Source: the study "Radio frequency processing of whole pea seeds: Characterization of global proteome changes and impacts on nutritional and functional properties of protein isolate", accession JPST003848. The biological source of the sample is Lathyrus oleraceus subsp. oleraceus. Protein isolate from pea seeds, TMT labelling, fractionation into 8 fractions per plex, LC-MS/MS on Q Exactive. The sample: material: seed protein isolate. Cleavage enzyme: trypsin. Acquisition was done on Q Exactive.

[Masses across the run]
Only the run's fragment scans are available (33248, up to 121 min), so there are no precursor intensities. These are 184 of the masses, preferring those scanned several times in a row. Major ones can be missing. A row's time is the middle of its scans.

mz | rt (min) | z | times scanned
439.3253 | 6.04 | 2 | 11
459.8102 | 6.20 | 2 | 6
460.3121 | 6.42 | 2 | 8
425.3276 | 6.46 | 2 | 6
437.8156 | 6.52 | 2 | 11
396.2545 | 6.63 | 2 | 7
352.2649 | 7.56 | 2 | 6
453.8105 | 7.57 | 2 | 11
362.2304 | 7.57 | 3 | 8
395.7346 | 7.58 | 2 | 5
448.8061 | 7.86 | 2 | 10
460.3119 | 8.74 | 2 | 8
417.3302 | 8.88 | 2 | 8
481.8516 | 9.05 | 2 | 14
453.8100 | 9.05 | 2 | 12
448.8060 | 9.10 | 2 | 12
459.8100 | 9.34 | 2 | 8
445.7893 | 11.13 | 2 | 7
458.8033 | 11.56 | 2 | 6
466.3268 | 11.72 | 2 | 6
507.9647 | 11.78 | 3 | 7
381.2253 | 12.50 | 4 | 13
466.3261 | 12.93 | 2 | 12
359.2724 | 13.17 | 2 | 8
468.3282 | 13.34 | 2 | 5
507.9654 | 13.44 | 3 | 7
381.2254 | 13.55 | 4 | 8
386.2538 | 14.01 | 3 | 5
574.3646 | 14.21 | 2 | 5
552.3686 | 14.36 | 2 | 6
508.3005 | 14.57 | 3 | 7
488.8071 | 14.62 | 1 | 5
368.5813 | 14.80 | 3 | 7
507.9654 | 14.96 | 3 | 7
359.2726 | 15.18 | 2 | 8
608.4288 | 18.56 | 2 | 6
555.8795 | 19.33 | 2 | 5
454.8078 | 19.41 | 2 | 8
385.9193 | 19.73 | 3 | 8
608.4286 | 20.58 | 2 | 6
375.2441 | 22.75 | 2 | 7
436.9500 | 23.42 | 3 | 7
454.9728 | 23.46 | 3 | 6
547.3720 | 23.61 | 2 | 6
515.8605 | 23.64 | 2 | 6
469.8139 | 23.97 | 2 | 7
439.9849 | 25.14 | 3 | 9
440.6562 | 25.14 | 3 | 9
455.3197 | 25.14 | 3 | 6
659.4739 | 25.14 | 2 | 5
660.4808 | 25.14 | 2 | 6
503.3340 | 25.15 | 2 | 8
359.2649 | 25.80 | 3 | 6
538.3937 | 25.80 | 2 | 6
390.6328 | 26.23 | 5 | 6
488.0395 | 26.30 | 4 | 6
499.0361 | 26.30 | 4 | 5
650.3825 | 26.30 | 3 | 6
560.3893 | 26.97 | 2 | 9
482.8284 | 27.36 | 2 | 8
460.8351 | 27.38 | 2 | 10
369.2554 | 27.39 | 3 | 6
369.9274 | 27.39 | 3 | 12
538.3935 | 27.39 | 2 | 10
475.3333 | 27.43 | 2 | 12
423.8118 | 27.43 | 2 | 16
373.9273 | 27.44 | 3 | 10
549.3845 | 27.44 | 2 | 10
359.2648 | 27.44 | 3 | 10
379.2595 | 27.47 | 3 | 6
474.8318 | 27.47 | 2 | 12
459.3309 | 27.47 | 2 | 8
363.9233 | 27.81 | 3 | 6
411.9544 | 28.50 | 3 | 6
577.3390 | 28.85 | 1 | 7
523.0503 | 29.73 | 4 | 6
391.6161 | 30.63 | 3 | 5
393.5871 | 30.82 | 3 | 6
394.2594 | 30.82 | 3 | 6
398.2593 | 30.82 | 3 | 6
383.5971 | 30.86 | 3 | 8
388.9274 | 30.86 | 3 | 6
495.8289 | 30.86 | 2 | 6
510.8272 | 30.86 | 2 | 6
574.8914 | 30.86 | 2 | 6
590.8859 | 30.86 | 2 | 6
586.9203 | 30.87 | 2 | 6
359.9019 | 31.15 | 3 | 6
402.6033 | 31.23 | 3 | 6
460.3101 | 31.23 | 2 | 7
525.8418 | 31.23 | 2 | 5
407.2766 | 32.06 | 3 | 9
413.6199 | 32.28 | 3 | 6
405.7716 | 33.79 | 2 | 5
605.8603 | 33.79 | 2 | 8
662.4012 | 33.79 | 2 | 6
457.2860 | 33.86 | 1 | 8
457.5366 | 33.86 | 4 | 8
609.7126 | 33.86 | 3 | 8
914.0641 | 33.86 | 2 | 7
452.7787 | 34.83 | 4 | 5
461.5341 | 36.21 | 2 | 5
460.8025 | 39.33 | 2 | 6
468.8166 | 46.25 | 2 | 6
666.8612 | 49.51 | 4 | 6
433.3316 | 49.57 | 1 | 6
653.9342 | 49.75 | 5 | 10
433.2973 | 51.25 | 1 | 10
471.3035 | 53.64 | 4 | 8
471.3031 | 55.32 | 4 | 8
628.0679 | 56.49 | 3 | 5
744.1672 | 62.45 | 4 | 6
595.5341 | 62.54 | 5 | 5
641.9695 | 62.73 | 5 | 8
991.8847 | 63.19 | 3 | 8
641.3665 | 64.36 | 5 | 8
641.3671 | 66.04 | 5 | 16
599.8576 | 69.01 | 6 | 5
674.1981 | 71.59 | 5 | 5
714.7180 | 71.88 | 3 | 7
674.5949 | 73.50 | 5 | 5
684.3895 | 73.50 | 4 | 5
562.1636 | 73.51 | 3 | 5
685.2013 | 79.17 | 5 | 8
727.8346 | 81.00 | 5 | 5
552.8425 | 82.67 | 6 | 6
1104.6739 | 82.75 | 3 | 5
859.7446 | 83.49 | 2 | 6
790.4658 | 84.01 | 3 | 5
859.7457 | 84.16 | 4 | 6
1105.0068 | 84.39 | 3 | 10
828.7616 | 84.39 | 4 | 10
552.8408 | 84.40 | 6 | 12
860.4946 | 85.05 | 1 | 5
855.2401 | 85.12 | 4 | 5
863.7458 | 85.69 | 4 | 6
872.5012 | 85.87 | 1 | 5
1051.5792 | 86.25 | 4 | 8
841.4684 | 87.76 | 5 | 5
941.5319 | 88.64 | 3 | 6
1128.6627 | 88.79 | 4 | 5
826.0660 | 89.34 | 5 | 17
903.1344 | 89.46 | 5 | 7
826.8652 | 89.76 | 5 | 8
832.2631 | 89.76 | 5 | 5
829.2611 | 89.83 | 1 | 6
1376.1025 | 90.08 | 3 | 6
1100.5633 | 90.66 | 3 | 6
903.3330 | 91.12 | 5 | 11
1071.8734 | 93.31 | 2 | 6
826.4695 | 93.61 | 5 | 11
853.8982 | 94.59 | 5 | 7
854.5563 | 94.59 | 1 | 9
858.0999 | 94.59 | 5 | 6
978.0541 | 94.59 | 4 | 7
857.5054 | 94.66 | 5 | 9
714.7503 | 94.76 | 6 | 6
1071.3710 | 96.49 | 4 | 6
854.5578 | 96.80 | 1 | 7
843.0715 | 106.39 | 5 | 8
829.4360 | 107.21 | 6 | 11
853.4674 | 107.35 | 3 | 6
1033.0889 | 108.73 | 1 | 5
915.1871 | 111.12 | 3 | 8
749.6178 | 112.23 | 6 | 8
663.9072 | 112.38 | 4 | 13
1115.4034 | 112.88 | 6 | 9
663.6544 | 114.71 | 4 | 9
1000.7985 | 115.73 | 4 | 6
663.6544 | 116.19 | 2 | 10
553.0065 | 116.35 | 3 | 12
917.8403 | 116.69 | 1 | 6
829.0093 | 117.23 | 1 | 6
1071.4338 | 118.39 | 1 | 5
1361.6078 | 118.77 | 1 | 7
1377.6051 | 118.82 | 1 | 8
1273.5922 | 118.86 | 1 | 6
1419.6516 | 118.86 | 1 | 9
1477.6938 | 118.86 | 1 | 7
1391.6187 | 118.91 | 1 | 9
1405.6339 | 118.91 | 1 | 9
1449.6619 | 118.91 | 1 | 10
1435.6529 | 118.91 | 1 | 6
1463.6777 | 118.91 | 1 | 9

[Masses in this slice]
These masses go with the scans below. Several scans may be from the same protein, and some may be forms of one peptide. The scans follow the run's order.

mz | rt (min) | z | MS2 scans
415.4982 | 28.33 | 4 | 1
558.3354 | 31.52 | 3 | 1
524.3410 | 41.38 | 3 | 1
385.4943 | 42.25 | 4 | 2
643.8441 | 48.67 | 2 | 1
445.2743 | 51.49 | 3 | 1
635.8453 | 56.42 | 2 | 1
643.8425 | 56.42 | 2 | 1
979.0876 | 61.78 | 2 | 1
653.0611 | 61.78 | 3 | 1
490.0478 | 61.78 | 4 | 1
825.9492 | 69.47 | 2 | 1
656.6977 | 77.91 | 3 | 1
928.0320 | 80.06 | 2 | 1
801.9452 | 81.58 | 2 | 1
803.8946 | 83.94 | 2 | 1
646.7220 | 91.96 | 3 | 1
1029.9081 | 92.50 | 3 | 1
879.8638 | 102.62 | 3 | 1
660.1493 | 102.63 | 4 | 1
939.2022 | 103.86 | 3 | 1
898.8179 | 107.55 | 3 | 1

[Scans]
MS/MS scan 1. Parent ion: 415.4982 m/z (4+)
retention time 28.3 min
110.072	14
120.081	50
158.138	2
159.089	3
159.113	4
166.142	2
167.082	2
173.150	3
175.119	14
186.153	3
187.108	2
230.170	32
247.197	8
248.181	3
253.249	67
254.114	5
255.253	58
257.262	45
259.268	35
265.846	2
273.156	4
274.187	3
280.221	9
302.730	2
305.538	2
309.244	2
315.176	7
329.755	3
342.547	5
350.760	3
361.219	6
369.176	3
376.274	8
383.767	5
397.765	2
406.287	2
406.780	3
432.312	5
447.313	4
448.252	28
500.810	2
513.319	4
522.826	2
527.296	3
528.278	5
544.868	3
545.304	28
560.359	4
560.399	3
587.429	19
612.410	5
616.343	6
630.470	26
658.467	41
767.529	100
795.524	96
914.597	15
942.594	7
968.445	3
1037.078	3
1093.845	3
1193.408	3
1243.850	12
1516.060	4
Candidates, best first:
  [TMT6plex]-K[TMT6plex]AHFTAPSSVR [99%]
From: 60S ribosomal protein L26B (KIW84_025013, A0A9D4YIB1)
Fragment matches: 175.119 (y1) | 274.187 (y2) | 361.219 (y3) | 448.252 (y4) | 545.304 (y5) | 273.156 (y5(2+)) | 616.343 (y6) | 587.429 (b1) | 658.467 (b2) | 795.524 (b3) | 265.846 (b3(3+)) | 942.594 (b4) | 527.296 (y5-H2O) | 528.278 (y5-NH3) | 513.319 (b5-H2O(2+)) | 630.470 (a2) | 767.529 (a3) | 914.597 (a4) | 159.113 (internal SV-CO) | 187.108 (internal SV) | 110.072 (Imm-H) | 120.081 (Imm-F) | 230.170 (whole tag)

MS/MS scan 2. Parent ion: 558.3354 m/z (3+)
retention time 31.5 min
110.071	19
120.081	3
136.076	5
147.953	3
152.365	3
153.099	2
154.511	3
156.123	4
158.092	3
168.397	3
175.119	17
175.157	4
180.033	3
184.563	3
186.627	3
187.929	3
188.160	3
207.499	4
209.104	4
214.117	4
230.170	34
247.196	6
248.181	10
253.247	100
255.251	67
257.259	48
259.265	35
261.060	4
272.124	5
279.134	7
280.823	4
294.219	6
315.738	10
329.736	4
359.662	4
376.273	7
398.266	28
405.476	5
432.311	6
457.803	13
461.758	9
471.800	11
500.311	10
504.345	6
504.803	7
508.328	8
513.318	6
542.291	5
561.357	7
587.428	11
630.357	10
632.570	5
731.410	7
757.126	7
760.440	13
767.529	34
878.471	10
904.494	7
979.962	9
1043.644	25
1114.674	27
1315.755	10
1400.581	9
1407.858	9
Candidates, best first:
  [TMT6plex]-K[TMT6plex]AHFTAPSSLR [99%]
From: a variant or close relative of 60S ribosomal protein L26B (KIW84_025013, A0A9D4YIB1)
Fragment matches: 175.119 (y1) | 630.357 (y6) | 731.410 (y7) | 878.471 (y8) | 587.428 (b1) | 294.219 (b1(2+)) | 329.736 (b2(2+)) | 398.266 (b3(2+)) | 471.800 (b4(2+)) | 1043.644 (b5) | 1114.674 (b6) | 158.092 (y1-NH3) | 542.291 (y5-NH3) | 513.318 (b5-H2O(2+)) | 767.529 (a3) | 272.124 (internal PSS) | 110.071 (Imm-H) | 120.081 (Imm-F) | 230.170 (whole tag)

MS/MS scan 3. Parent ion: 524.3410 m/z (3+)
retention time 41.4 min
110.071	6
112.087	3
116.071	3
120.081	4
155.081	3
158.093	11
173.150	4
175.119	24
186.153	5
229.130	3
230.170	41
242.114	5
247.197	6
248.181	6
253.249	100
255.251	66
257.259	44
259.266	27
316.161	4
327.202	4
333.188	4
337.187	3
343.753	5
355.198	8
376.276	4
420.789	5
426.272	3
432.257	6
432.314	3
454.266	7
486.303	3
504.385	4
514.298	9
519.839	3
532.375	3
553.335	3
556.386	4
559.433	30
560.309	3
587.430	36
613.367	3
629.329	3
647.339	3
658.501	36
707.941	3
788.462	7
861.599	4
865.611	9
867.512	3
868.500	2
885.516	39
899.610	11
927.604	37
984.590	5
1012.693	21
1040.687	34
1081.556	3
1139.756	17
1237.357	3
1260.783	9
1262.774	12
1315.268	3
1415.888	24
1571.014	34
Candidates, best first:
  [TMT6plex]-K[TMT6plex]VPGSLVVSAR [99%]
From: Protein disulfide-isomerase 5-4 (KIW84_073591, A0A9D4VP33)
Fragment matches: 175.119 (y1) | 333.188 (y3) | 432.257 (y4) | 788.462 (y8) | 885.516 (y9) | 984.590 (y10) | 587.430 (b1) | 343.753 (b2(2+)) | 420.789 (b4(2+)) | 927.604 (b5) | 1040.687 (b6) | 1139.756 (b7) | 158.093 (y1-NH3) | 229.130 (y2-NH3) | 316.161 (y3-NH3) | 514.298 (y5-NH3) | 867.512 (y9-H2O) | 559.433 (a1) | 658.501 (a2) | 899.610 (a5) | 1012.693 (a6) | 1571.014 (precursor) | 242.114 (internal PGS) | 355.198 (internal PGSL) | 454.266 (internal PGSLV) | 553.335 (internal PGSLVV) | 112.087 (Imm-R-NH3) | 230.170 (whole tag)

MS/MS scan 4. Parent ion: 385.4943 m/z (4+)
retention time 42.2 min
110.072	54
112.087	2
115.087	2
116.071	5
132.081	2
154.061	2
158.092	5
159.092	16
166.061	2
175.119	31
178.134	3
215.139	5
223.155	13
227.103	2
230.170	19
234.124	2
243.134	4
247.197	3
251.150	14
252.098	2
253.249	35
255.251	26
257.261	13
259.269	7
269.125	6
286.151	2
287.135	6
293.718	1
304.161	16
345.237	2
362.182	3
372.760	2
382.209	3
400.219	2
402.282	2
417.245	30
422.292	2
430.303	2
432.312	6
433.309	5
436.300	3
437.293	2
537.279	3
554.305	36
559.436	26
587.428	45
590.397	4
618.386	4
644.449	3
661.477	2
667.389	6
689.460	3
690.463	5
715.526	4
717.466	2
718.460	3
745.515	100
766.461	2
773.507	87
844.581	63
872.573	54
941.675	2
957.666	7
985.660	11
Candidates, best first:
  [TMT6plex]-K[TMT6plex]WVIHIER [99%]
From: 60S ribosomal protein L26B (KIW84_025013, A0A9D4YIB1)
Fragment matches: 175.119 (y1) | 304.161 (y2) | 417.245 (y3) | 554.305 (y4) | 667.389 (y5) | 766.461 (y6) | 587.428 (b1) | 773.507 (b2) | 872.573 (b3) | 985.660 (b4) | 158.092 (y1-NH3) | 286.151 (y2-H2O) | 287.135 (y2-NH3) | 400.219 (y3-NH3) | 537.279 (y4-NH3) | 559.436 (a1) | 745.515 (a2) | 844.581 (a3) | 957.666 (a4) | 215.139 (internal IE-CO) | 223.155 (internal IH-CO) | 243.134 (internal IE) | 251.150 (internal IH) | 110.072 (Imm-H) | 112.087 (Imm-R-NH3) | 159.092 (Imm-W) | 230.170 (whole tag)

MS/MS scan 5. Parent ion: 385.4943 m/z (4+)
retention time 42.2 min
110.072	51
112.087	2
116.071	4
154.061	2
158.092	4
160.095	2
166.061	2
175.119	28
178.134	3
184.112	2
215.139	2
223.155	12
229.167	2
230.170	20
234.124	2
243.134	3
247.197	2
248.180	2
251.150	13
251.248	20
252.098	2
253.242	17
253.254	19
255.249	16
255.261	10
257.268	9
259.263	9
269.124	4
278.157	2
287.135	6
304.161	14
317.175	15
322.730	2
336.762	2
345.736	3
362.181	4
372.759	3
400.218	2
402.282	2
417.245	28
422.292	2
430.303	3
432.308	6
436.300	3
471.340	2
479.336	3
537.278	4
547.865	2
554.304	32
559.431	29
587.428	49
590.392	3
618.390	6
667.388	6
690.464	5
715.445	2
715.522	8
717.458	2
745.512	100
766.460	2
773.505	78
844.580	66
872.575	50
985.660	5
Same precursor as scan 4 and at about the same time. The peaks in common include that scan's b3, b4, y1, y2, y3, y4, y5 and y6.
Candidates, best first:
  [TMT6plex]-K[TMT6plex]WVIHIER [99%]
From: 60S ribosomal protein L26B (KIW84_025013, A0A9D4YIB1)
Fragment matches: 175.119 (y1) | 304.161 (y2) | 417.245 (y3) | 554.304 (y4) | 667.388 (y5) | 766.460 (y6) | 587.428 (b1) | 773.505 (b2) | 872.575 (b3) | 985.660 (b4) | 158.092 (y1-NH3) | 287.135 (y2-NH3) | 400.218 (y3-NH3) | 537.278 (y4-NH3) | 559.431 (a1) | 745.512 (a2) | 844.580 (a3) | 215.139 (internal IE-CO) | 223.155 (internal IH-CO) | 243.134 (internal IE) | 251.150 (internal IH) | 110.072 (Imm-H) | 112.087 (Imm-R-NH3) | 230.170 (whole tag)

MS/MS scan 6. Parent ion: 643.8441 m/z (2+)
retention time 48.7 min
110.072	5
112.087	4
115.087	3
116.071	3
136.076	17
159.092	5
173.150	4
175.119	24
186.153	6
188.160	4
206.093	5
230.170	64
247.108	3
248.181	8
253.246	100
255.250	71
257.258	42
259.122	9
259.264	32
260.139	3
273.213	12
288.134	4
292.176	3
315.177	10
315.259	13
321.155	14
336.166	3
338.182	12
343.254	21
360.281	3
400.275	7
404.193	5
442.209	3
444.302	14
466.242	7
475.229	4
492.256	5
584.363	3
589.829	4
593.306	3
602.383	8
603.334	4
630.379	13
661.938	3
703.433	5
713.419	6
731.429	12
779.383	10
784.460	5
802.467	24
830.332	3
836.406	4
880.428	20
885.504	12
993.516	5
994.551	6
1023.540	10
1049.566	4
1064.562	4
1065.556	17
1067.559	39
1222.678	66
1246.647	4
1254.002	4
Candidates, best first:
  [TMT6plex]-LTWTAM[Oxidation]YR [99%]
From: Large ribosomal subunit protein eL24 (KIW84_031473, A0A9D5AXH1)
Fragment matches: 175.119 (y1) | 338.182 (y2) | 343.254 (b1) | 444.302 (b2) | 630.379 (b3) | 731.429 (b4) | 802.467 (b5) | 321.155 (y2-NH3) | 492.256 (y4-CH4SO) | 593.306 (y5-CH4SO) | 779.383 (y6-CH4SO) | 880.428 (y7-CH4SO) | 713.419 (b4-H2O) | 784.460 (b5-H2O) | 885.504 (b6-CH4SO) | 315.259 (a1) | 602.383 (a3) | 703.433 (a4) | 112.087 (Imm-R-NH3) | 136.076 (Imm-Y) | 159.092 (Imm-W) | 230.170 (whole tag)

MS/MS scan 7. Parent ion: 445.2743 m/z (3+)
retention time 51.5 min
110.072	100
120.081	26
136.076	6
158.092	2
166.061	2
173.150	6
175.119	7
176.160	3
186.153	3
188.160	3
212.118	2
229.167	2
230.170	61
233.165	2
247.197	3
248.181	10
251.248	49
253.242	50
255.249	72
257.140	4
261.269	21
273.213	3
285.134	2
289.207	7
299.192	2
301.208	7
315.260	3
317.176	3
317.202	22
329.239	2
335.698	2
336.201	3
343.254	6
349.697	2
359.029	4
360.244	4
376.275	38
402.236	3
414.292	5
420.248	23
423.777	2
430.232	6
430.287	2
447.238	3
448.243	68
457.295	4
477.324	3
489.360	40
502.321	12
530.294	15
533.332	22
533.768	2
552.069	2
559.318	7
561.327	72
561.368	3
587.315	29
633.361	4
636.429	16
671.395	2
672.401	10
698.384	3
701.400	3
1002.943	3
Candidates, best first:
  [TMT6plex]-SMLHFLK[TMT6plex] [99%]
From: Indole-3-acetate O-methyltransferase 1 (KIW84_054871, A0A9D4WWU1)
Fragment matches: 376.275 (y1) | 489.360 (y2) | 636.429 (y3) | 317.202 (b1) | 448.243 (b2) | 561.327 (b3) | 698.384 (b4) | 349.697 (b4(2+)) | 430.232 (b2-H2O) | 289.207 (a1) | 420.248 (a2) | 533.332 (a3) | 257.140 (internal HF-CO) | 285.134 (internal HF) | 110.072 (Imm-H) | 120.081 (Imm-F) | 230.170 (whole tag)

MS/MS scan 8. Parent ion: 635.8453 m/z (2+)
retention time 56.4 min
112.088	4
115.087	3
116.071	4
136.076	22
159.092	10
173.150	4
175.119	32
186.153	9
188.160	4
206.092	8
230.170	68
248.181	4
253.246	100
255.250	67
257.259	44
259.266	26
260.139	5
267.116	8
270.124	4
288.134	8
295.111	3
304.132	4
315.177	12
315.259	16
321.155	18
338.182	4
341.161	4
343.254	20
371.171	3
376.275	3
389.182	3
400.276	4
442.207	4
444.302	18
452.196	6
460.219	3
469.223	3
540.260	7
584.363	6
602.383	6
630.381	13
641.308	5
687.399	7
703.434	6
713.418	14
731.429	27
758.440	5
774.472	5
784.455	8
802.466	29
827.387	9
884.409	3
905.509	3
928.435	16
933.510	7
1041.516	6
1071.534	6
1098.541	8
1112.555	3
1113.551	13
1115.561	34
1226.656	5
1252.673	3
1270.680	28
Against scan 6, this peptide measures about 16.00 Da lighter. Recurring here: scan 6's b1, b2, b3, b4, b5, y1 and y2.
Candidates, best first:
  [TMT6plex]-LTWTAMYR [99%]
From: Large ribosomal subunit protein eL24 (KIW84_031473, A0A9D5AXH1)
Fragment matches: 175.119 (y1) | 338.182 (y2) | 469.223 (y3) | 540.260 (y4) | 641.308 (y5) | 321.155 (y5(2+)) | 827.387 (y6) | 928.435 (y7) | 343.254 (b1) | 444.302 (b2) | 630.381 (b3) | 731.429 (b4) | 802.466 (b5) | 933.510 (b6) | 452.196 (y3-NH3) | 713.418 (b4-H2O) | 784.455 (b5-H2O) | 315.259 (a1) | 602.383 (a3) | 703.434 (a4) | 774.472 (a5) | 905.509 (a6) | 1270.680 (precursor) | 304.132 (internal TAM) | 371.171 (internal TWT-H2O) | 389.182 (internal TWT) | 460.219 (internal TWTA) | 112.088 (Imm-R-NH3) | 136.076 (Imm-Y) | 159.092 (Imm-W) | 230.170 (whole tag)

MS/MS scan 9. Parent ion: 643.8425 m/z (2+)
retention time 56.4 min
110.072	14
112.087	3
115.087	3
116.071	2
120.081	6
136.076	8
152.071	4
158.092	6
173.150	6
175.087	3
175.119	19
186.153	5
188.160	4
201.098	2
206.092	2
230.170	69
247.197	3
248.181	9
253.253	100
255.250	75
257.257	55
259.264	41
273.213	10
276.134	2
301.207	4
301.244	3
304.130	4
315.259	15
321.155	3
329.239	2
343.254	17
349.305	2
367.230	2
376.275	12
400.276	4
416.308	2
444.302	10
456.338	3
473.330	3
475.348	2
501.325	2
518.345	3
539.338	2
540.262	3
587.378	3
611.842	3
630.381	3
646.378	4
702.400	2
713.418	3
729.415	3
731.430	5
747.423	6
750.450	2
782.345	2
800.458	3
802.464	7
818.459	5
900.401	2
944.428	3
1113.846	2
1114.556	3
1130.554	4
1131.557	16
Candidates, best first:
  [TMT6plex]-LTWTAM[Oxidation]YR [40%]
  [TMT6plex]-LTW[Oxidation]TAMYR [25%]
  none of these [35%]
The fragments leave the site open.
From: Large ribosomal subunit protein eL24 (KIW84_031473, A0A9D5AXH1), if the peptide is right
Fragment matches (first sequence): 175.119 (y1) | 944.428 (y7) | 343.254 (b1) | 444.302 (b2) | 630.381 (b3) | 731.430 (b4) | 802.464 (b5) | 158.092 (y1-NH3) | 321.155 (y2-NH3) | 713.418 (b4-H2O) | 315.259 (a1) | 416.308 (a2) | 611.842 (precursor-CH4SO(2+)) | 112.087 (Imm-R-NH3) | 136.076 (Imm-Y) | 230.170 (whole tag)

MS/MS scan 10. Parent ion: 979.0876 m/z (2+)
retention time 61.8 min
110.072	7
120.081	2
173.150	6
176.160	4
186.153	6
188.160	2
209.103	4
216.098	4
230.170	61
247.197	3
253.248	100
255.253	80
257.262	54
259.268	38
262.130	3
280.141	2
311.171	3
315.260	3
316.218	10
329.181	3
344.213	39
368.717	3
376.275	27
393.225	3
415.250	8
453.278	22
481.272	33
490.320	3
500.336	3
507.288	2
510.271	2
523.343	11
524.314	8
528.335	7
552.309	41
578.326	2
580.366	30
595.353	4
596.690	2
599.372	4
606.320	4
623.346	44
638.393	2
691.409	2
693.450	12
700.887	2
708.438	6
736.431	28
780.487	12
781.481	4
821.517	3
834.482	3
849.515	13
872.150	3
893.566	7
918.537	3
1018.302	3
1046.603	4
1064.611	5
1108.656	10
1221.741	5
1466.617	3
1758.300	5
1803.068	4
Candidates, best first:
  [TMT6plex]-NHAALISQLSLGFK[TMT6plex] [99%]
From: Dienelactone hydrolase domain-containing protein (KIW84_075466, A0A9D4VWR4)
Fragment matches: 376.275 (y1) | 523.343 (y2) | 580.366 (y3) | 693.450 (y4) | 780.487 (y5) | 893.566 (y6) | 1108.656 (y8) | 1221.741 (y9) | 344.213 (b1) | 481.272 (b2) | 552.309 (b3) | 623.346 (b4) | 736.431 (b5) | 849.515 (b6) | 1064.611 (b8) | 606.320 (b4-NH3) | 918.537 (b7-H2O) | 1046.603 (b8-H2O) | 316.218 (a1) | 453.278 (a2) | 524.314 (a3) | 595.353 (a4) | 708.438 (a5) | 821.517 (a6) | 209.103 (internal HA) | 216.098 (internal SQ) | 280.141 (internal HAA) | 311.171 (internal ISQ-H2O) | 329.181 (internal ISQ) | 393.225 (internal HAAL) | 110.072 (Imm-H) | 120.081 (Imm-F) | 230.170 (whole tag)

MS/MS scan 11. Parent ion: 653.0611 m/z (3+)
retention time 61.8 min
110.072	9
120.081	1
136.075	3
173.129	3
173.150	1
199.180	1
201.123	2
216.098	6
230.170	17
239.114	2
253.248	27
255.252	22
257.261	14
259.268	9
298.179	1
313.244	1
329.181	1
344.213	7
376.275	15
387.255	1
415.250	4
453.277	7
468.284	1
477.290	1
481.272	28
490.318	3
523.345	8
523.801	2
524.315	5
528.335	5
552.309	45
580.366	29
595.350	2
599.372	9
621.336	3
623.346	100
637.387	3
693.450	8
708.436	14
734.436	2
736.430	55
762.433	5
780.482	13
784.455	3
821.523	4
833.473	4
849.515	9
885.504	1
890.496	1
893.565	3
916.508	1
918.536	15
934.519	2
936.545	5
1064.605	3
The same neutral mass as scan 10, in a different charge state and at about the same time. Shared peaks include that scan's b6, b8, y1, y2, y3, y4, y5 and y6.
Candidates, best first:
  [TMT6plex]-NHAALISQLSLGFK[TMT6plex] [99%]
From: Dienelactone hydrolase domain-containing protein (KIW84_075466, A0A9D4VWR4)
Fragment matches: 376.275 (y1) | 523.345 (y2) | 580.366 (y3) | 693.450 (y4) | 780.482 (y5) | 893.565 (y6) | 344.213 (b1) | 481.272 (b2) | 552.309 (b3) | 623.346 (b4) | 736.430 (b5) | 849.515 (b6) | 936.545 (b7) | 1064.605 (b8) | 918.536 (b7-H2O) | 523.801 (b8-H2O(2+)) | 453.277 (a2) | 524.315 (a3) | 595.350 (a4) | 708.436 (a5) | 821.523 (a6) | 173.129 (internal IS-CO) | 201.123 (internal IS) | 216.098 (internal SQ) | 329.181 (internal ISQ) | 110.072 (Imm-H) | 120.081 (Imm-F) | 230.170 (whole tag)
Probably mixed in: [TMT6plex]-NALAYATHTFFNK[TMT6plex] (3+, m/z 652.70): 415.250 (b2) | 490.318 (y2) | 528.335 (b3) | 599.372 (b4) | 637.387 (y3) | 762.433 (b5) | 784.455 (y4) | 833.473 (b6) | 885.504 (y5) | 934.519 (b7)

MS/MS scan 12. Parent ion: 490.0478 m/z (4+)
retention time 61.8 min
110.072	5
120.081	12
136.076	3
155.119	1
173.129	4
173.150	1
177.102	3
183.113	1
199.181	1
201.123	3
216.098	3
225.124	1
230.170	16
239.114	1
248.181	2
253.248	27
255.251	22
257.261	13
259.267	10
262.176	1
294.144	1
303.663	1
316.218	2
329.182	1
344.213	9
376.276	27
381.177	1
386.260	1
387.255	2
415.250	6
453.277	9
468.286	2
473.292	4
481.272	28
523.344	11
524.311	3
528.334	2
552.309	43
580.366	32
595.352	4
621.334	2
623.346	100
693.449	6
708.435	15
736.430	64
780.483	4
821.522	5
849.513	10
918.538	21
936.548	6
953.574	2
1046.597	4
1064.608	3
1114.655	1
Same neutral mass as scan 11, in a different charge state and at about the same time. Shared peaks include that scan's b6, b7, b8, y1, y2, y3, y4 and y5.
Candidates, best first:
  [TMT6plex]-NHAALISQLSLGFK[TMT6plex] [99%]
From: Dienelactone hydrolase domain-containing protein (KIW84_075466, A0A9D4VWR4)
Fragment matches: 376.276 (y1) | 523.344 (y2) | 262.176 (y2(2+)) | 580.366 (y3) | 693.449 (y4) | 780.483 (y5) | 344.213 (b1) | 481.272 (b2) | 552.309 (b3) | 623.346 (b4) | 736.430 (b5) | 849.513 (b6) | 936.548 (b7) | 1064.608 (b8) | 303.663 (b4-NH3(2+)) | 918.538 (b7-H2O) | 1046.597 (b8-H2O) | 316.218 (a1) | 453.277 (a2) | 524.311 (a3) | 595.352 (a4) | 708.435 (a5) | 821.522 (a6) | 173.129 (internal IS-CO) | 183.113 (internal IS-H2O) | 201.123 (internal IS) | 216.098 (internal SQ) | 329.182 (internal ISQ) | 110.072 (Imm-H) | 120.081 (Imm-F) | 230.170 (whole tag)

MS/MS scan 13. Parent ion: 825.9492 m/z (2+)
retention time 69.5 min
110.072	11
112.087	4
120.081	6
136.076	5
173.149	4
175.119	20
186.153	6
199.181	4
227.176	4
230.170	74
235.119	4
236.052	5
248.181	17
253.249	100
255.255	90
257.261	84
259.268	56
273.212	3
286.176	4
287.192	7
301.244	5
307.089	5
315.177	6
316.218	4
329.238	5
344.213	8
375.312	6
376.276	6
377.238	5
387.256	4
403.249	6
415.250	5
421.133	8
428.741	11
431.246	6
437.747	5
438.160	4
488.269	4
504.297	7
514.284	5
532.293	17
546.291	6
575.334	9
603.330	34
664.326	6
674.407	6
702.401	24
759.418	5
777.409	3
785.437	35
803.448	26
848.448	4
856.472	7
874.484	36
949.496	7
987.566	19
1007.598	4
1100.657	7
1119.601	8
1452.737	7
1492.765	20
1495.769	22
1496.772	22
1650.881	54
Candidates, best first:
  [+229.1629]-GGSTAVTAILINC[+45.9877]R [90%]
From: protein-serine/threonine phosphatase (KIW84_044255, A0A9D4XI04)
Fragment matches: 175.119 (y1) | 438.160 (y3) | 664.326 (y5) | 777.409 (y6) | 848.448 (y7) | 949.496 (y8) | 1119.601 (y10) | 287.192 (b1) | 344.213 (b2) | 431.246 (b3) | 532.293 (b4) | 603.330 (b5) | 702.401 (b6) | 803.448 (b7) | 874.484 (b8) | 987.566 (b9) | 1100.657 (b10) | 307.089 (y2-NH3) | 421.133 (y3-NH3) | 514.284 (b4-H2O) | 785.437 (b7-H2O) | 856.472 (b8-H2O) | 316.218 (a2) | 403.249 (a3) | 504.297 (a4) | 575.334 (a5) | 674.407 (a6) | 1650.881 (precursor) | 286.176 (internal TAI) | 112.087 (Imm-R-NH3) | 230.170 (whole tag)

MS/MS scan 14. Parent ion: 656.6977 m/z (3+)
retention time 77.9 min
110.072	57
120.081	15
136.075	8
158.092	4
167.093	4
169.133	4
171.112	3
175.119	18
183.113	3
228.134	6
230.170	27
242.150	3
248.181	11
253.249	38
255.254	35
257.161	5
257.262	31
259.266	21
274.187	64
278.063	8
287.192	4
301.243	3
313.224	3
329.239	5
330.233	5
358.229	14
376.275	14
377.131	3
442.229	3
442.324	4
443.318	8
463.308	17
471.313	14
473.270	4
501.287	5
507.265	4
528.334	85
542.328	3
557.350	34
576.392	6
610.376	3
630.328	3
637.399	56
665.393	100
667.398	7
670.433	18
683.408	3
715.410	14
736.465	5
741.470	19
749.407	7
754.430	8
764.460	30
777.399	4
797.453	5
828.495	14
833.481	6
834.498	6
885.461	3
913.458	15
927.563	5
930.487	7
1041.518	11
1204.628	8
Candidates, best first:
  [+229.1629]-GAIGHVC[+45.9877]QVIGAVVDVR [90%]
From: ATP synthase subunit beta (KIW84_065960, A0A9D4WEE2)
Fragment matches: 175.119 (y1) | 274.187 (y2) | 715.410 (y7) | 828.495 (y8) | 927.563 (y9) | 1204.628 (y11) | 287.192 (b1) | 358.229 (b2) | 471.313 (b3) | 528.334 (b4) | 665.393 (b5) | 764.460 (b6) | 913.458 (b7) | 1041.518 (b8) | 158.092 (y1-NH3) | 257.161 (y2-NH3) | 330.233 (a2) | 443.318 (a3) | 637.399 (a5) | 736.465 (a6) | 885.461 (a7) | 171.112 (internal IG) | 228.134 (internal QV) | 242.150 (internal AIG) | 278.063 (internal C[+45.9877]Q) | 377.131 (internal VC[+45.9877]Q) | 110.072 (Imm-H) | 230.170 (whole tag)
Probably mixed in: [TMT6plex]-VLDLAIPVNRPGQIQNQQSILSGFSK[TMT6plex] (5+, m/z 656.99): 376.275 (y1) | 442.324 (b2) | 463.308 (y2) | 557.350 (b3) | 610.376 (y3) | 667.398 (y4) | 670.433 (b4) | 741.470 (b5) | 754.430 (y5)

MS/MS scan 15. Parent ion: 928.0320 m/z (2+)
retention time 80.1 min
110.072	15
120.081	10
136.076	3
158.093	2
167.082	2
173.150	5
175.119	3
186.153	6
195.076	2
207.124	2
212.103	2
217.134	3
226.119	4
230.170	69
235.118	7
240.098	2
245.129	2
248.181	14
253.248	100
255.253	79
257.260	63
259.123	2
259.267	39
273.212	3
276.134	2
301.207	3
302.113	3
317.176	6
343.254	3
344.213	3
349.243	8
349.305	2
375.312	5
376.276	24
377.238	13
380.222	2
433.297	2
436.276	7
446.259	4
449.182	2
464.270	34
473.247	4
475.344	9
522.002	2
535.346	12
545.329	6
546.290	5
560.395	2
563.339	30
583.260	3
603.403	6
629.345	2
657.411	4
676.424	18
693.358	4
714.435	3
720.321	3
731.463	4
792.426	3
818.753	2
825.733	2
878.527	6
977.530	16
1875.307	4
Candidates, best first:
  [TMT6plex]-FSVIWDFQQVK[TMT6plex] [99%]
From: Protein cypro4 (KIW84_073193, A0A9D4VMZ6)
Fragment matches: 376.276 (y1) | 475.344 (y2) | 603.403 (y3) | 731.463 (y4) | 878.527 (y5) | 377.238 (b1) | 464.270 (b2) | 563.339 (b3) | 676.424 (b4) | 977.530 (b6) | 714.435 (y4-NH3) | 446.259 (b2-H2O) | 545.329 (b3-H2O) | 349.243 (a1) | 436.276 (a2) | 535.346 (a3) | 449.182 (internal WDF) | 120.081 (Imm-F) | 230.170 (whole tag)

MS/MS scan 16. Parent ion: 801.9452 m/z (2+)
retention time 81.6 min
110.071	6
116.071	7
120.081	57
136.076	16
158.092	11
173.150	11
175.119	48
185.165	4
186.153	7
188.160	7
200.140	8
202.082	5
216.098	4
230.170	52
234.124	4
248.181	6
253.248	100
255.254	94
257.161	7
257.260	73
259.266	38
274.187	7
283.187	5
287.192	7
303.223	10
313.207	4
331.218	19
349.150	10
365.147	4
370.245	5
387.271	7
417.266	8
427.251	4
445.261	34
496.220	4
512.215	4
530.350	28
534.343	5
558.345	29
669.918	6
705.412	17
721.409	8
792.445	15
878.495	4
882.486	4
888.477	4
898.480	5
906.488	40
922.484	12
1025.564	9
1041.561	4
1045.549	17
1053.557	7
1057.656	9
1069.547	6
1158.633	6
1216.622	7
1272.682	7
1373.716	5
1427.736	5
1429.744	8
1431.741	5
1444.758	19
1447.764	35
Candidates, best first:
  [TMT6plex]-SQLFSNSYAK[TMT6plex] [45%]
  [TMT6plex]-SQLFSNYSAK[TMT6plex] [25%]
  none of these [30%]
The order of two neighbouring residues is in doubt.
Fragment matches (first sequence): 898.480 (y6) | 1045.549 (y7) | 1158.633 (y8) | 445.261 (b2) | 558.345 (b3) | 705.412 (b4) | 792.445 (b5) | 906.488 (b6) | 427.251 (b2-H2O) | 888.477 (b6-H2O) | 417.266 (a2) | 530.350 (a3) | 878.495 (a6) | 349.150 (internal FSN) | 365.147 (internal NSY) | 120.081 (Imm-F) | 136.076 (Imm-Y) | 230.170 (whole tag)

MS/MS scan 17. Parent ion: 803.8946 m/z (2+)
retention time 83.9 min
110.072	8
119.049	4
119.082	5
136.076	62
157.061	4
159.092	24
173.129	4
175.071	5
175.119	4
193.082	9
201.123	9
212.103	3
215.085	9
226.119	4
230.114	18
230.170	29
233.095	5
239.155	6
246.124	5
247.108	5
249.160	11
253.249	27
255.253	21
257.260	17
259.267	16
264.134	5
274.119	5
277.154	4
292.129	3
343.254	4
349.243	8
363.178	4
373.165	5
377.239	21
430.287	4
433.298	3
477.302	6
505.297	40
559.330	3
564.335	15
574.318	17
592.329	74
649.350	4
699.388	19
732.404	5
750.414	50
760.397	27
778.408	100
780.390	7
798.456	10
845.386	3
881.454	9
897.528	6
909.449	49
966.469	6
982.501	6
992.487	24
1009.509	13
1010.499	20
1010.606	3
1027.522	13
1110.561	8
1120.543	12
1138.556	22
Candidates, best first:
  [TMT6plex]-FQSWMTQYLSS [99%]
From: Dienelactone hydrolase domain-containing protein (KIW84_075466, A0A9D4VWR4)
Fragment matches: 193.082 (y2) | 377.239 (b1) | 505.297 (b2) | 592.329 (b3) | 778.408 (b4) | 909.449 (b5) | 1010.499 (b6) | 1138.556 (b7) | 175.071 (y2-H2O) | 574.318 (b3-H2O) | 760.397 (b4-H2O) | 992.487 (b6-H2O) | 1120.543 (b7-H2O) | 349.243 (a1) | 477.302 (a2) | 564.335 (a3) | 750.414 (a4) | 881.454 (a5) | 982.501 (a6) | 1110.561 (a7) | 173.129 (internal LS-CO) | 201.123 (internal LS) | 212.103 (internal TQ-H2O) | 215.085 (internal MT-H2O) | 230.114 (internal TQ) | 233.095 (internal MT) | 246.124 (internal SW-CO) | 249.160 (internal YL-CO) | 264.134 (internal QY-CO) | 274.119 (internal SW) | 277.154 (internal YL) | 292.129 (internal QY) | 136.076 (Imm-Y) | 159.092 (Imm-W) | 230.170 (whole tag)

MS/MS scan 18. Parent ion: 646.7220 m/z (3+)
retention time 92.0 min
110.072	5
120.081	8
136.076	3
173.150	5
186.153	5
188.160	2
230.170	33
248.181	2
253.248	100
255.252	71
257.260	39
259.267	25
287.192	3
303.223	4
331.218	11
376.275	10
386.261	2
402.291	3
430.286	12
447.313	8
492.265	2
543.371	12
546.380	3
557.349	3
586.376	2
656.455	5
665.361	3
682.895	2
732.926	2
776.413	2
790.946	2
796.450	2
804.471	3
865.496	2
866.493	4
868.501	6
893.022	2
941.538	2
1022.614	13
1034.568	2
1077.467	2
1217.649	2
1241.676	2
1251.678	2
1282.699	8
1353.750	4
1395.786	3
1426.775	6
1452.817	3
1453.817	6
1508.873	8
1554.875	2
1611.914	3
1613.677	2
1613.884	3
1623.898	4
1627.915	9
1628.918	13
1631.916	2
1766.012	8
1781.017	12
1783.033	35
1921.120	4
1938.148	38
Candidates, best first: unknown

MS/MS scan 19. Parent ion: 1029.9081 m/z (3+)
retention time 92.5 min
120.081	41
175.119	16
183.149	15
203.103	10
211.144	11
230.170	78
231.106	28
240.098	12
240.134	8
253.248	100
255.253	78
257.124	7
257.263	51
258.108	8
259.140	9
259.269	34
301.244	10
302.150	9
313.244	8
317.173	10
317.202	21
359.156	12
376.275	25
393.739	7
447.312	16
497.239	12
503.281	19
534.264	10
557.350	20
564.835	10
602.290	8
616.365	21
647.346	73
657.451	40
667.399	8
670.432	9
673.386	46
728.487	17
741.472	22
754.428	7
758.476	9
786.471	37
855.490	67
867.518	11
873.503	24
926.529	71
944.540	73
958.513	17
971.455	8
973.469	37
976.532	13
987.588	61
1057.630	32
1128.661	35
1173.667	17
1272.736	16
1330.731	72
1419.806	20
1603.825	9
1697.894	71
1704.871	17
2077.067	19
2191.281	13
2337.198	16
Candidates, best first:
  [TMT6plex]-TSK[TMT6plex]PDWVFYDFASGWLAPIAK[TMT6plex] as its M+1 isotope [99%]
From: Soyasaponin III rhamnosyltransferase (KIW84_015765, A0A9D5H1C9)
Fragment matches: 376.275 (y1) | 447.312 (y2) | 657.451 (y4) | 728.487 (y5) | 987.588 (b5) | 1173.667 (b6) | 1272.736 (b7) | 1419.806 (b8) | 1697.894 (b10) | 758.476 (b3-NH3) | 120.081 (Imm-F) | 230.170 (whole tag)

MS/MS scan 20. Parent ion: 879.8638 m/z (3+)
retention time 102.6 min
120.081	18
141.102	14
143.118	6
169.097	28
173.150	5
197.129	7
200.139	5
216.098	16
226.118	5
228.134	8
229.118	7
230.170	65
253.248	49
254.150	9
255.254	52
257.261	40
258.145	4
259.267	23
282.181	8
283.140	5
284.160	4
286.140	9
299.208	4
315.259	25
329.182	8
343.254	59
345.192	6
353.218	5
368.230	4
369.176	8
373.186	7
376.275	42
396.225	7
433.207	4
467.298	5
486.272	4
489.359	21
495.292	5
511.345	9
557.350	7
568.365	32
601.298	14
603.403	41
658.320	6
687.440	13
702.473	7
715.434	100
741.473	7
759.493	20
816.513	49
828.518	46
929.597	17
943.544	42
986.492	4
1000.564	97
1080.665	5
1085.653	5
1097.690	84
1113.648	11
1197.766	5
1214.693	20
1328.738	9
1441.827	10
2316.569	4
Candidates, best first:
  [TMT6plex]-IPAGFLDGITNIVPALGGVNLK[TMT6plex] [99%]
From: Isocitrate lyase (KIW84_036284, A0A9D4Y552)
Fragment matches: 376.275 (y1) | 489.359 (y2) | 603.403 (y3) | 702.473 (y4) | 759.493 (y5) | 816.513 (y6) | 929.597 (y7) | 1097.690 (y9) | 343.254 (b1) | 511.345 (b3) | 568.365 (b4) | 715.434 (b5) | 828.518 (b6) | 943.544 (b7) | 1000.564 (b8) | 1113.648 (b9) | 1214.693 (b10) | 1328.738 (b11) | 1441.827 (b12) | 1080.665 (y9-NH3) | 315.259 (a1) | 687.440 (a5) | 1085.653 (a9) | 141.102 (internal PA-CO) | 169.097 (internal PA) | 197.129 (internal VP) | 200.139 (internal NI-CO) | 216.098 (internal TN) | 226.118 (internal PAG) | 228.134 (internal NI) | 229.118 (internal LD) | 282.181 (internal PAL) | 286.140 (internal LDG) | 329.182 (internal ITN) | 373.186 (internal PAGF) | 396.225 (internal PALGG) | 433.207 (internal GFLD) | 486.272 (internal PAGFL) | 495.292 (internal PALGGV) | 601.298 (internal PAGFLD) | 120.081 (Imm-F) | 230.170 (whole tag)

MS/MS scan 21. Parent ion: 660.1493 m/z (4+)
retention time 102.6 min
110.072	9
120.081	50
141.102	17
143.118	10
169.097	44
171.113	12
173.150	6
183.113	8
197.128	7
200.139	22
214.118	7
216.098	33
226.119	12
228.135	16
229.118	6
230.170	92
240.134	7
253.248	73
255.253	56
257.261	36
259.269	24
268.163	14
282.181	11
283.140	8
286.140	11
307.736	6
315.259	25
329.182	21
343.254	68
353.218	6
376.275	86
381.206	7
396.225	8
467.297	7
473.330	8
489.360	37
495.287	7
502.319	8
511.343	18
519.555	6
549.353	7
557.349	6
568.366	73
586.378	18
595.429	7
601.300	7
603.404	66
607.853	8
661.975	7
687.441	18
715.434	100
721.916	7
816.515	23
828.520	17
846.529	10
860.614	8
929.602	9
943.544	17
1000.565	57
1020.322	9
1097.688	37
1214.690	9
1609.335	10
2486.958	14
The same neutral mass as scan 20, in a different charge state and at about the same time. Shared peaks include scan 20's b8, b10, y1, y2, y3, y6, y7 and y9.
Candidates, best first:
  [TMT6plex]-IPAGFLDGITNIVPALGGVNLK[TMT6plex] [99%]
From: Isocitrate lyase (KIW84_036284, A0A9D4Y552)
Fragment matches: 376.275 (y1) | 489.360 (y2) | 603.404 (y3) | 816.515 (y6) | 929.602 (y7) | 1097.688 (y9) | 549.353 (y9(2+)) | 343.254 (b1) | 511.343 (b3) | 568.366 (b4) | 715.434 (b5) | 828.520 (b6) | 943.544 (b7) | 1000.565 (b8) | 1214.690 (b10) | 586.378 (y3-NH3) | 315.259 (a1) | 687.441 (a5) | 141.102 (internal PA-CO) | 143.118 (internal GI-CO) | 169.097 (internal PA) | 171.113 (internal GI) | 197.128 (internal VP) | 200.139 (internal NI-CO) | 214.118 (internal VN) | 216.098 (internal TN) | 226.119 (internal PAG) | 228.135 (internal NI) | 229.118 (internal LD) | 282.181 (internal PAL) | 286.140 (internal LDG) | 329.182 (internal ITN) | 396.225 (internal PALGG) | 601.300 (internal PAGFLD) | 120.081 (Imm-F) | 230.170 (whole tag)

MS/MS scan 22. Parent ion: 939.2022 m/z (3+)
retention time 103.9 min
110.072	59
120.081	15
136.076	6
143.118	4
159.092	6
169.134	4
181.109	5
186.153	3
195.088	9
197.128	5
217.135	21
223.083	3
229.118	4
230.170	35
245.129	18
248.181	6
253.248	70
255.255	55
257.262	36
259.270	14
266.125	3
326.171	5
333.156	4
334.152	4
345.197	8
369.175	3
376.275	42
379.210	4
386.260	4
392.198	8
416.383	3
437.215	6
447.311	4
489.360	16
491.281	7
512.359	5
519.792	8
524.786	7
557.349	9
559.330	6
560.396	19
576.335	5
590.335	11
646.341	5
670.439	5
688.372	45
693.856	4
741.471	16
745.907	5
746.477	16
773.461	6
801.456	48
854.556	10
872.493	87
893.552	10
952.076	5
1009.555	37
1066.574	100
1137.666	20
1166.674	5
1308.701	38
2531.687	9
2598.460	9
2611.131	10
Candidates, best first:
  [TMT6plex]-DLTELAHGIELSGLPFFWALK[TMT6plex] [99%]
From: Soyasaponin III rhamnosyltransferase (KIW84_015765, A0A9D5H1C9)
Fragment matches: 376.275 (y1) | 489.360 (y2) | 560.396 (y3) | 746.477 (y4) | 893.552 (y5) | 1137.666 (y7) | 345.197 (b1) | 559.330 (b3) | 688.372 (b4) | 801.456 (b5) | 872.493 (b6) | 1009.555 (b7) | 1066.574 (b8) | 590.335 (b9(2+)) | 1308.701 (b10) | 524.786 (b8-H2O(2+)) | 745.907 (b12-H2O(2+)) | 773.461 (a5) | 195.088 (internal HG) | 217.135 (internal PF-CO) | 245.129 (internal PF) | 266.125 (internal AHG) | 334.152 (internal FW) | 379.210 (internal LAHG) | 392.198 (internal PFF) | 437.215 (internal HGIE) | 110.072 (Imm-H) | 120.081 (Imm-F) | 159.092 (Imm-W) | 230.170 (whole tag)

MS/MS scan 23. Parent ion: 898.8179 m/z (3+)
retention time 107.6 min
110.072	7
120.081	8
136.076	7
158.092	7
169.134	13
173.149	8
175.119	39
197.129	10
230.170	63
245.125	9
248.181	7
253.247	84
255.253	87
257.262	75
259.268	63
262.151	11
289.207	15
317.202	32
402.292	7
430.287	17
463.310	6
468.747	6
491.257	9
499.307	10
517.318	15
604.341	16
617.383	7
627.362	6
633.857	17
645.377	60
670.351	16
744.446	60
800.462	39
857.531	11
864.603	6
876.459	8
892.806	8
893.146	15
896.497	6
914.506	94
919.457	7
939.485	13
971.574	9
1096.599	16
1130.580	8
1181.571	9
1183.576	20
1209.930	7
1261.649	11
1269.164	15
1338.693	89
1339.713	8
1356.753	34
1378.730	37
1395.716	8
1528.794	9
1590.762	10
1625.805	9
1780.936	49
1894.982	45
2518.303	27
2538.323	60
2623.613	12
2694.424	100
Candidates, best first:
  [TMT6plex]-SLSQVLNMVDLLTDNPVLSAASR plus a sodium ion in place of a proton (+21.982 Da), site not determined [90%]
From: Heat shock 22 kDa protein, mitochondrial (HSP22, P46254)
Fragment matches: 175.119 (y1) | 262.151 (y2) | 491.257 (y5) | 604.341 (y6) | 800.462 (y8) | 914.506 (y9) | 1130.580 (y11) | 1356.753 (y13) | 919.457 (y17(2+)) | 317.202 (b1) | 430.287 (b2) | 517.318 (b3) | 645.377 (b4) | 744.446 (b5) | 857.531 (b6) | 971.574 (b7) | 1338.693 (b10) | 1780.936 (b14) | 1894.982 (b15) | 158.092 (y1-NH3) | 245.125 (y2-NH3) | 896.497 (y9-H2O) | 1339.713 (y13-NH3) | 499.307 (b3-H2O) | 627.362 (b4-H2O) | 289.207 (a1) | 402.292 (a2) | 617.383 (a4) | 892.806 (precursor-H2O(3+)) | 893.146 (precursor-NH3(3+)) | 2694.424 (precursor) | 169.134 (internal PV-CO) | 197.129 (internal PV) | 230.170 (whole tag)

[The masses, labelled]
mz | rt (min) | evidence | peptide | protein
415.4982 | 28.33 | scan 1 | [TMT6plex]-K[TMT6plex]AHFTAPSSVR | 60S ribosomal protein L26B (A0A9D4YIB1)
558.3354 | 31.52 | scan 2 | [TMT6plex]-K[TMT6plex]AHFTAPSSLR | a variant or close relative of 60S ribosomal protein L26B (A0A9D4YIB1)
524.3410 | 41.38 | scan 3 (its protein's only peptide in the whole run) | [TMT6plex]-K[TMT6plex]VPGSLVVSAR | Protein disulfide-isomerase 5-4 (A0A9D4VP33) (rests on one peptide)
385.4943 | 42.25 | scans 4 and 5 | [TMT6plex]-K[TMT6plex]WVIHIER | 60S ribosomal protein L26B (A0A9D4YIB1)
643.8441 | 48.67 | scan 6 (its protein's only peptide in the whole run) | [TMT6plex]-LTWTAM[Oxidation]YR | Large ribosomal subunit protein eL24 (A0A9D5AXH1) (rests on one peptide)
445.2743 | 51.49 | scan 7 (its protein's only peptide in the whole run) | [TMT6plex]-SMLHFLK[TMT6plex] | Indole-3-acetate O-methyltransferase 1 (A0A9D4WWU1) (rests on one peptide)
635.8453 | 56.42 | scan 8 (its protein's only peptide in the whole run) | [TMT6plex]-LTWTAMYR | Large ribosomal subunit protein eL24 (A0A9D5AXH1) (rests on one peptide)
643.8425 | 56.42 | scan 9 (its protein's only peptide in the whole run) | [TMT6plex]-LTWTAM[Oxidation]YR (only a guess) | Large ribosomal subunit protein eL24 (A0A9D5AXH1), if the peptide is right (rests on one peptide)
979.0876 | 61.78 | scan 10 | [TMT6plex]-NHAALISQLSLGFK[TMT6plex] | Dienelactone hydrolase domain-containing protein (A0A9D4VWR4)
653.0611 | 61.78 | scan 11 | [TMT6plex]-NHAALISQLSLGFK[TMT6plex] | Dienelactone hydrolase domain-containing protein (A0A9D4VWR4)
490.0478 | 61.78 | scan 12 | [TMT6plex]-NHAALISQLSLGFK[TMT6plex] | Dienelactone hydrolase domain-containing protein (A0A9D4VWR4)
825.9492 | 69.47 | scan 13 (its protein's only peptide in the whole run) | [+229.1629]-GGSTAVTAILINC[+45.9877]R | protein-serine/threonine phosphatase (A0A9D4XI04) (rests on one peptide)
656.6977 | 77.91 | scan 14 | [+229.1629]-GAIGHVC[+45.9877]QVIGAVVDVR | ATP synthase subunit beta (A0A9D4WEE2)
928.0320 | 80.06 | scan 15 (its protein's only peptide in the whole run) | [TMT6plex]-FSVIWDFQQVK[TMT6plex] | Protein cypro4 (A0A9D4VMZ6) (rests on one peptide)
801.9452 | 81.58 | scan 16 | [TMT6plex]-SQLFSNSYAK[TMT6plex] (only a guess) | -
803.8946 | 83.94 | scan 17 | [TMT6plex]-FQSWMTQYLSS | Dienelactone hydrolase domain-containing protein (A0A9D4VWR4)
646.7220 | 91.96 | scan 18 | unassigned | -
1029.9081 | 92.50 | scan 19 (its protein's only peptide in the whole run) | [TMT6plex]-TSK[TMT6plex]PDWVFYDFASGWLAPIAK[TMT6plex] as its M+1 isotope | Soyasaponin III rhamnosyltransferase (A0A9D5H1C9) (rests on one peptide)
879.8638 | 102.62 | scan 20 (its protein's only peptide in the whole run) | [TMT6plex]-IPAGFLDGITNIVPALGGVNLK[TMT6plex] | Isocitrate lyase (A0A9D4Y552) (rests on one peptide)
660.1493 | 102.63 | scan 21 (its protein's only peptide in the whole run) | [TMT6plex]-IPAGFLDGITNIVPALGGVNLK[TMT6plex] | Isocitrate lyase (A0A9D4Y552) (rests on one peptide)
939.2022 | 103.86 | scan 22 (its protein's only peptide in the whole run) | [TMT6plex]-DLTELAHGIELSGLPFFWALK[TMT6plex] | Soyasaponin III rhamnosyltransferase (A0A9D5H1C9) (rests on one peptide)
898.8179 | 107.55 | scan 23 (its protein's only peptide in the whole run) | [TMT6plex]-SLSQVLNMVDLLTDNPVLSAASR, carrying a sodium ion in place of a proton (+21.982 Da) at an undetermined site | HSP22 (rests on one peptide)

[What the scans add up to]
- Scans 1, 2, 4 and 5: 3 peptides of 60S ribosomal protein L26B (KIW84_025013, A0A9D4YIB1) or of its close relatives.
- Scans 10, 11, 12 and 17: 2 peptides of Dienelactone hydrolase domain-containing protein (KIW84_075466, A0A9D4VWR4). These scans cover residues 80-93 and 264-274 of its 274 residues.
- Scans 19 and 22: 2 peptides of Soyasaponin III rhamnosyltransferase (KIW84_015765, A0A9D5H1C9). These scans cover residues 122-142 and 305-325 of its 481 residues.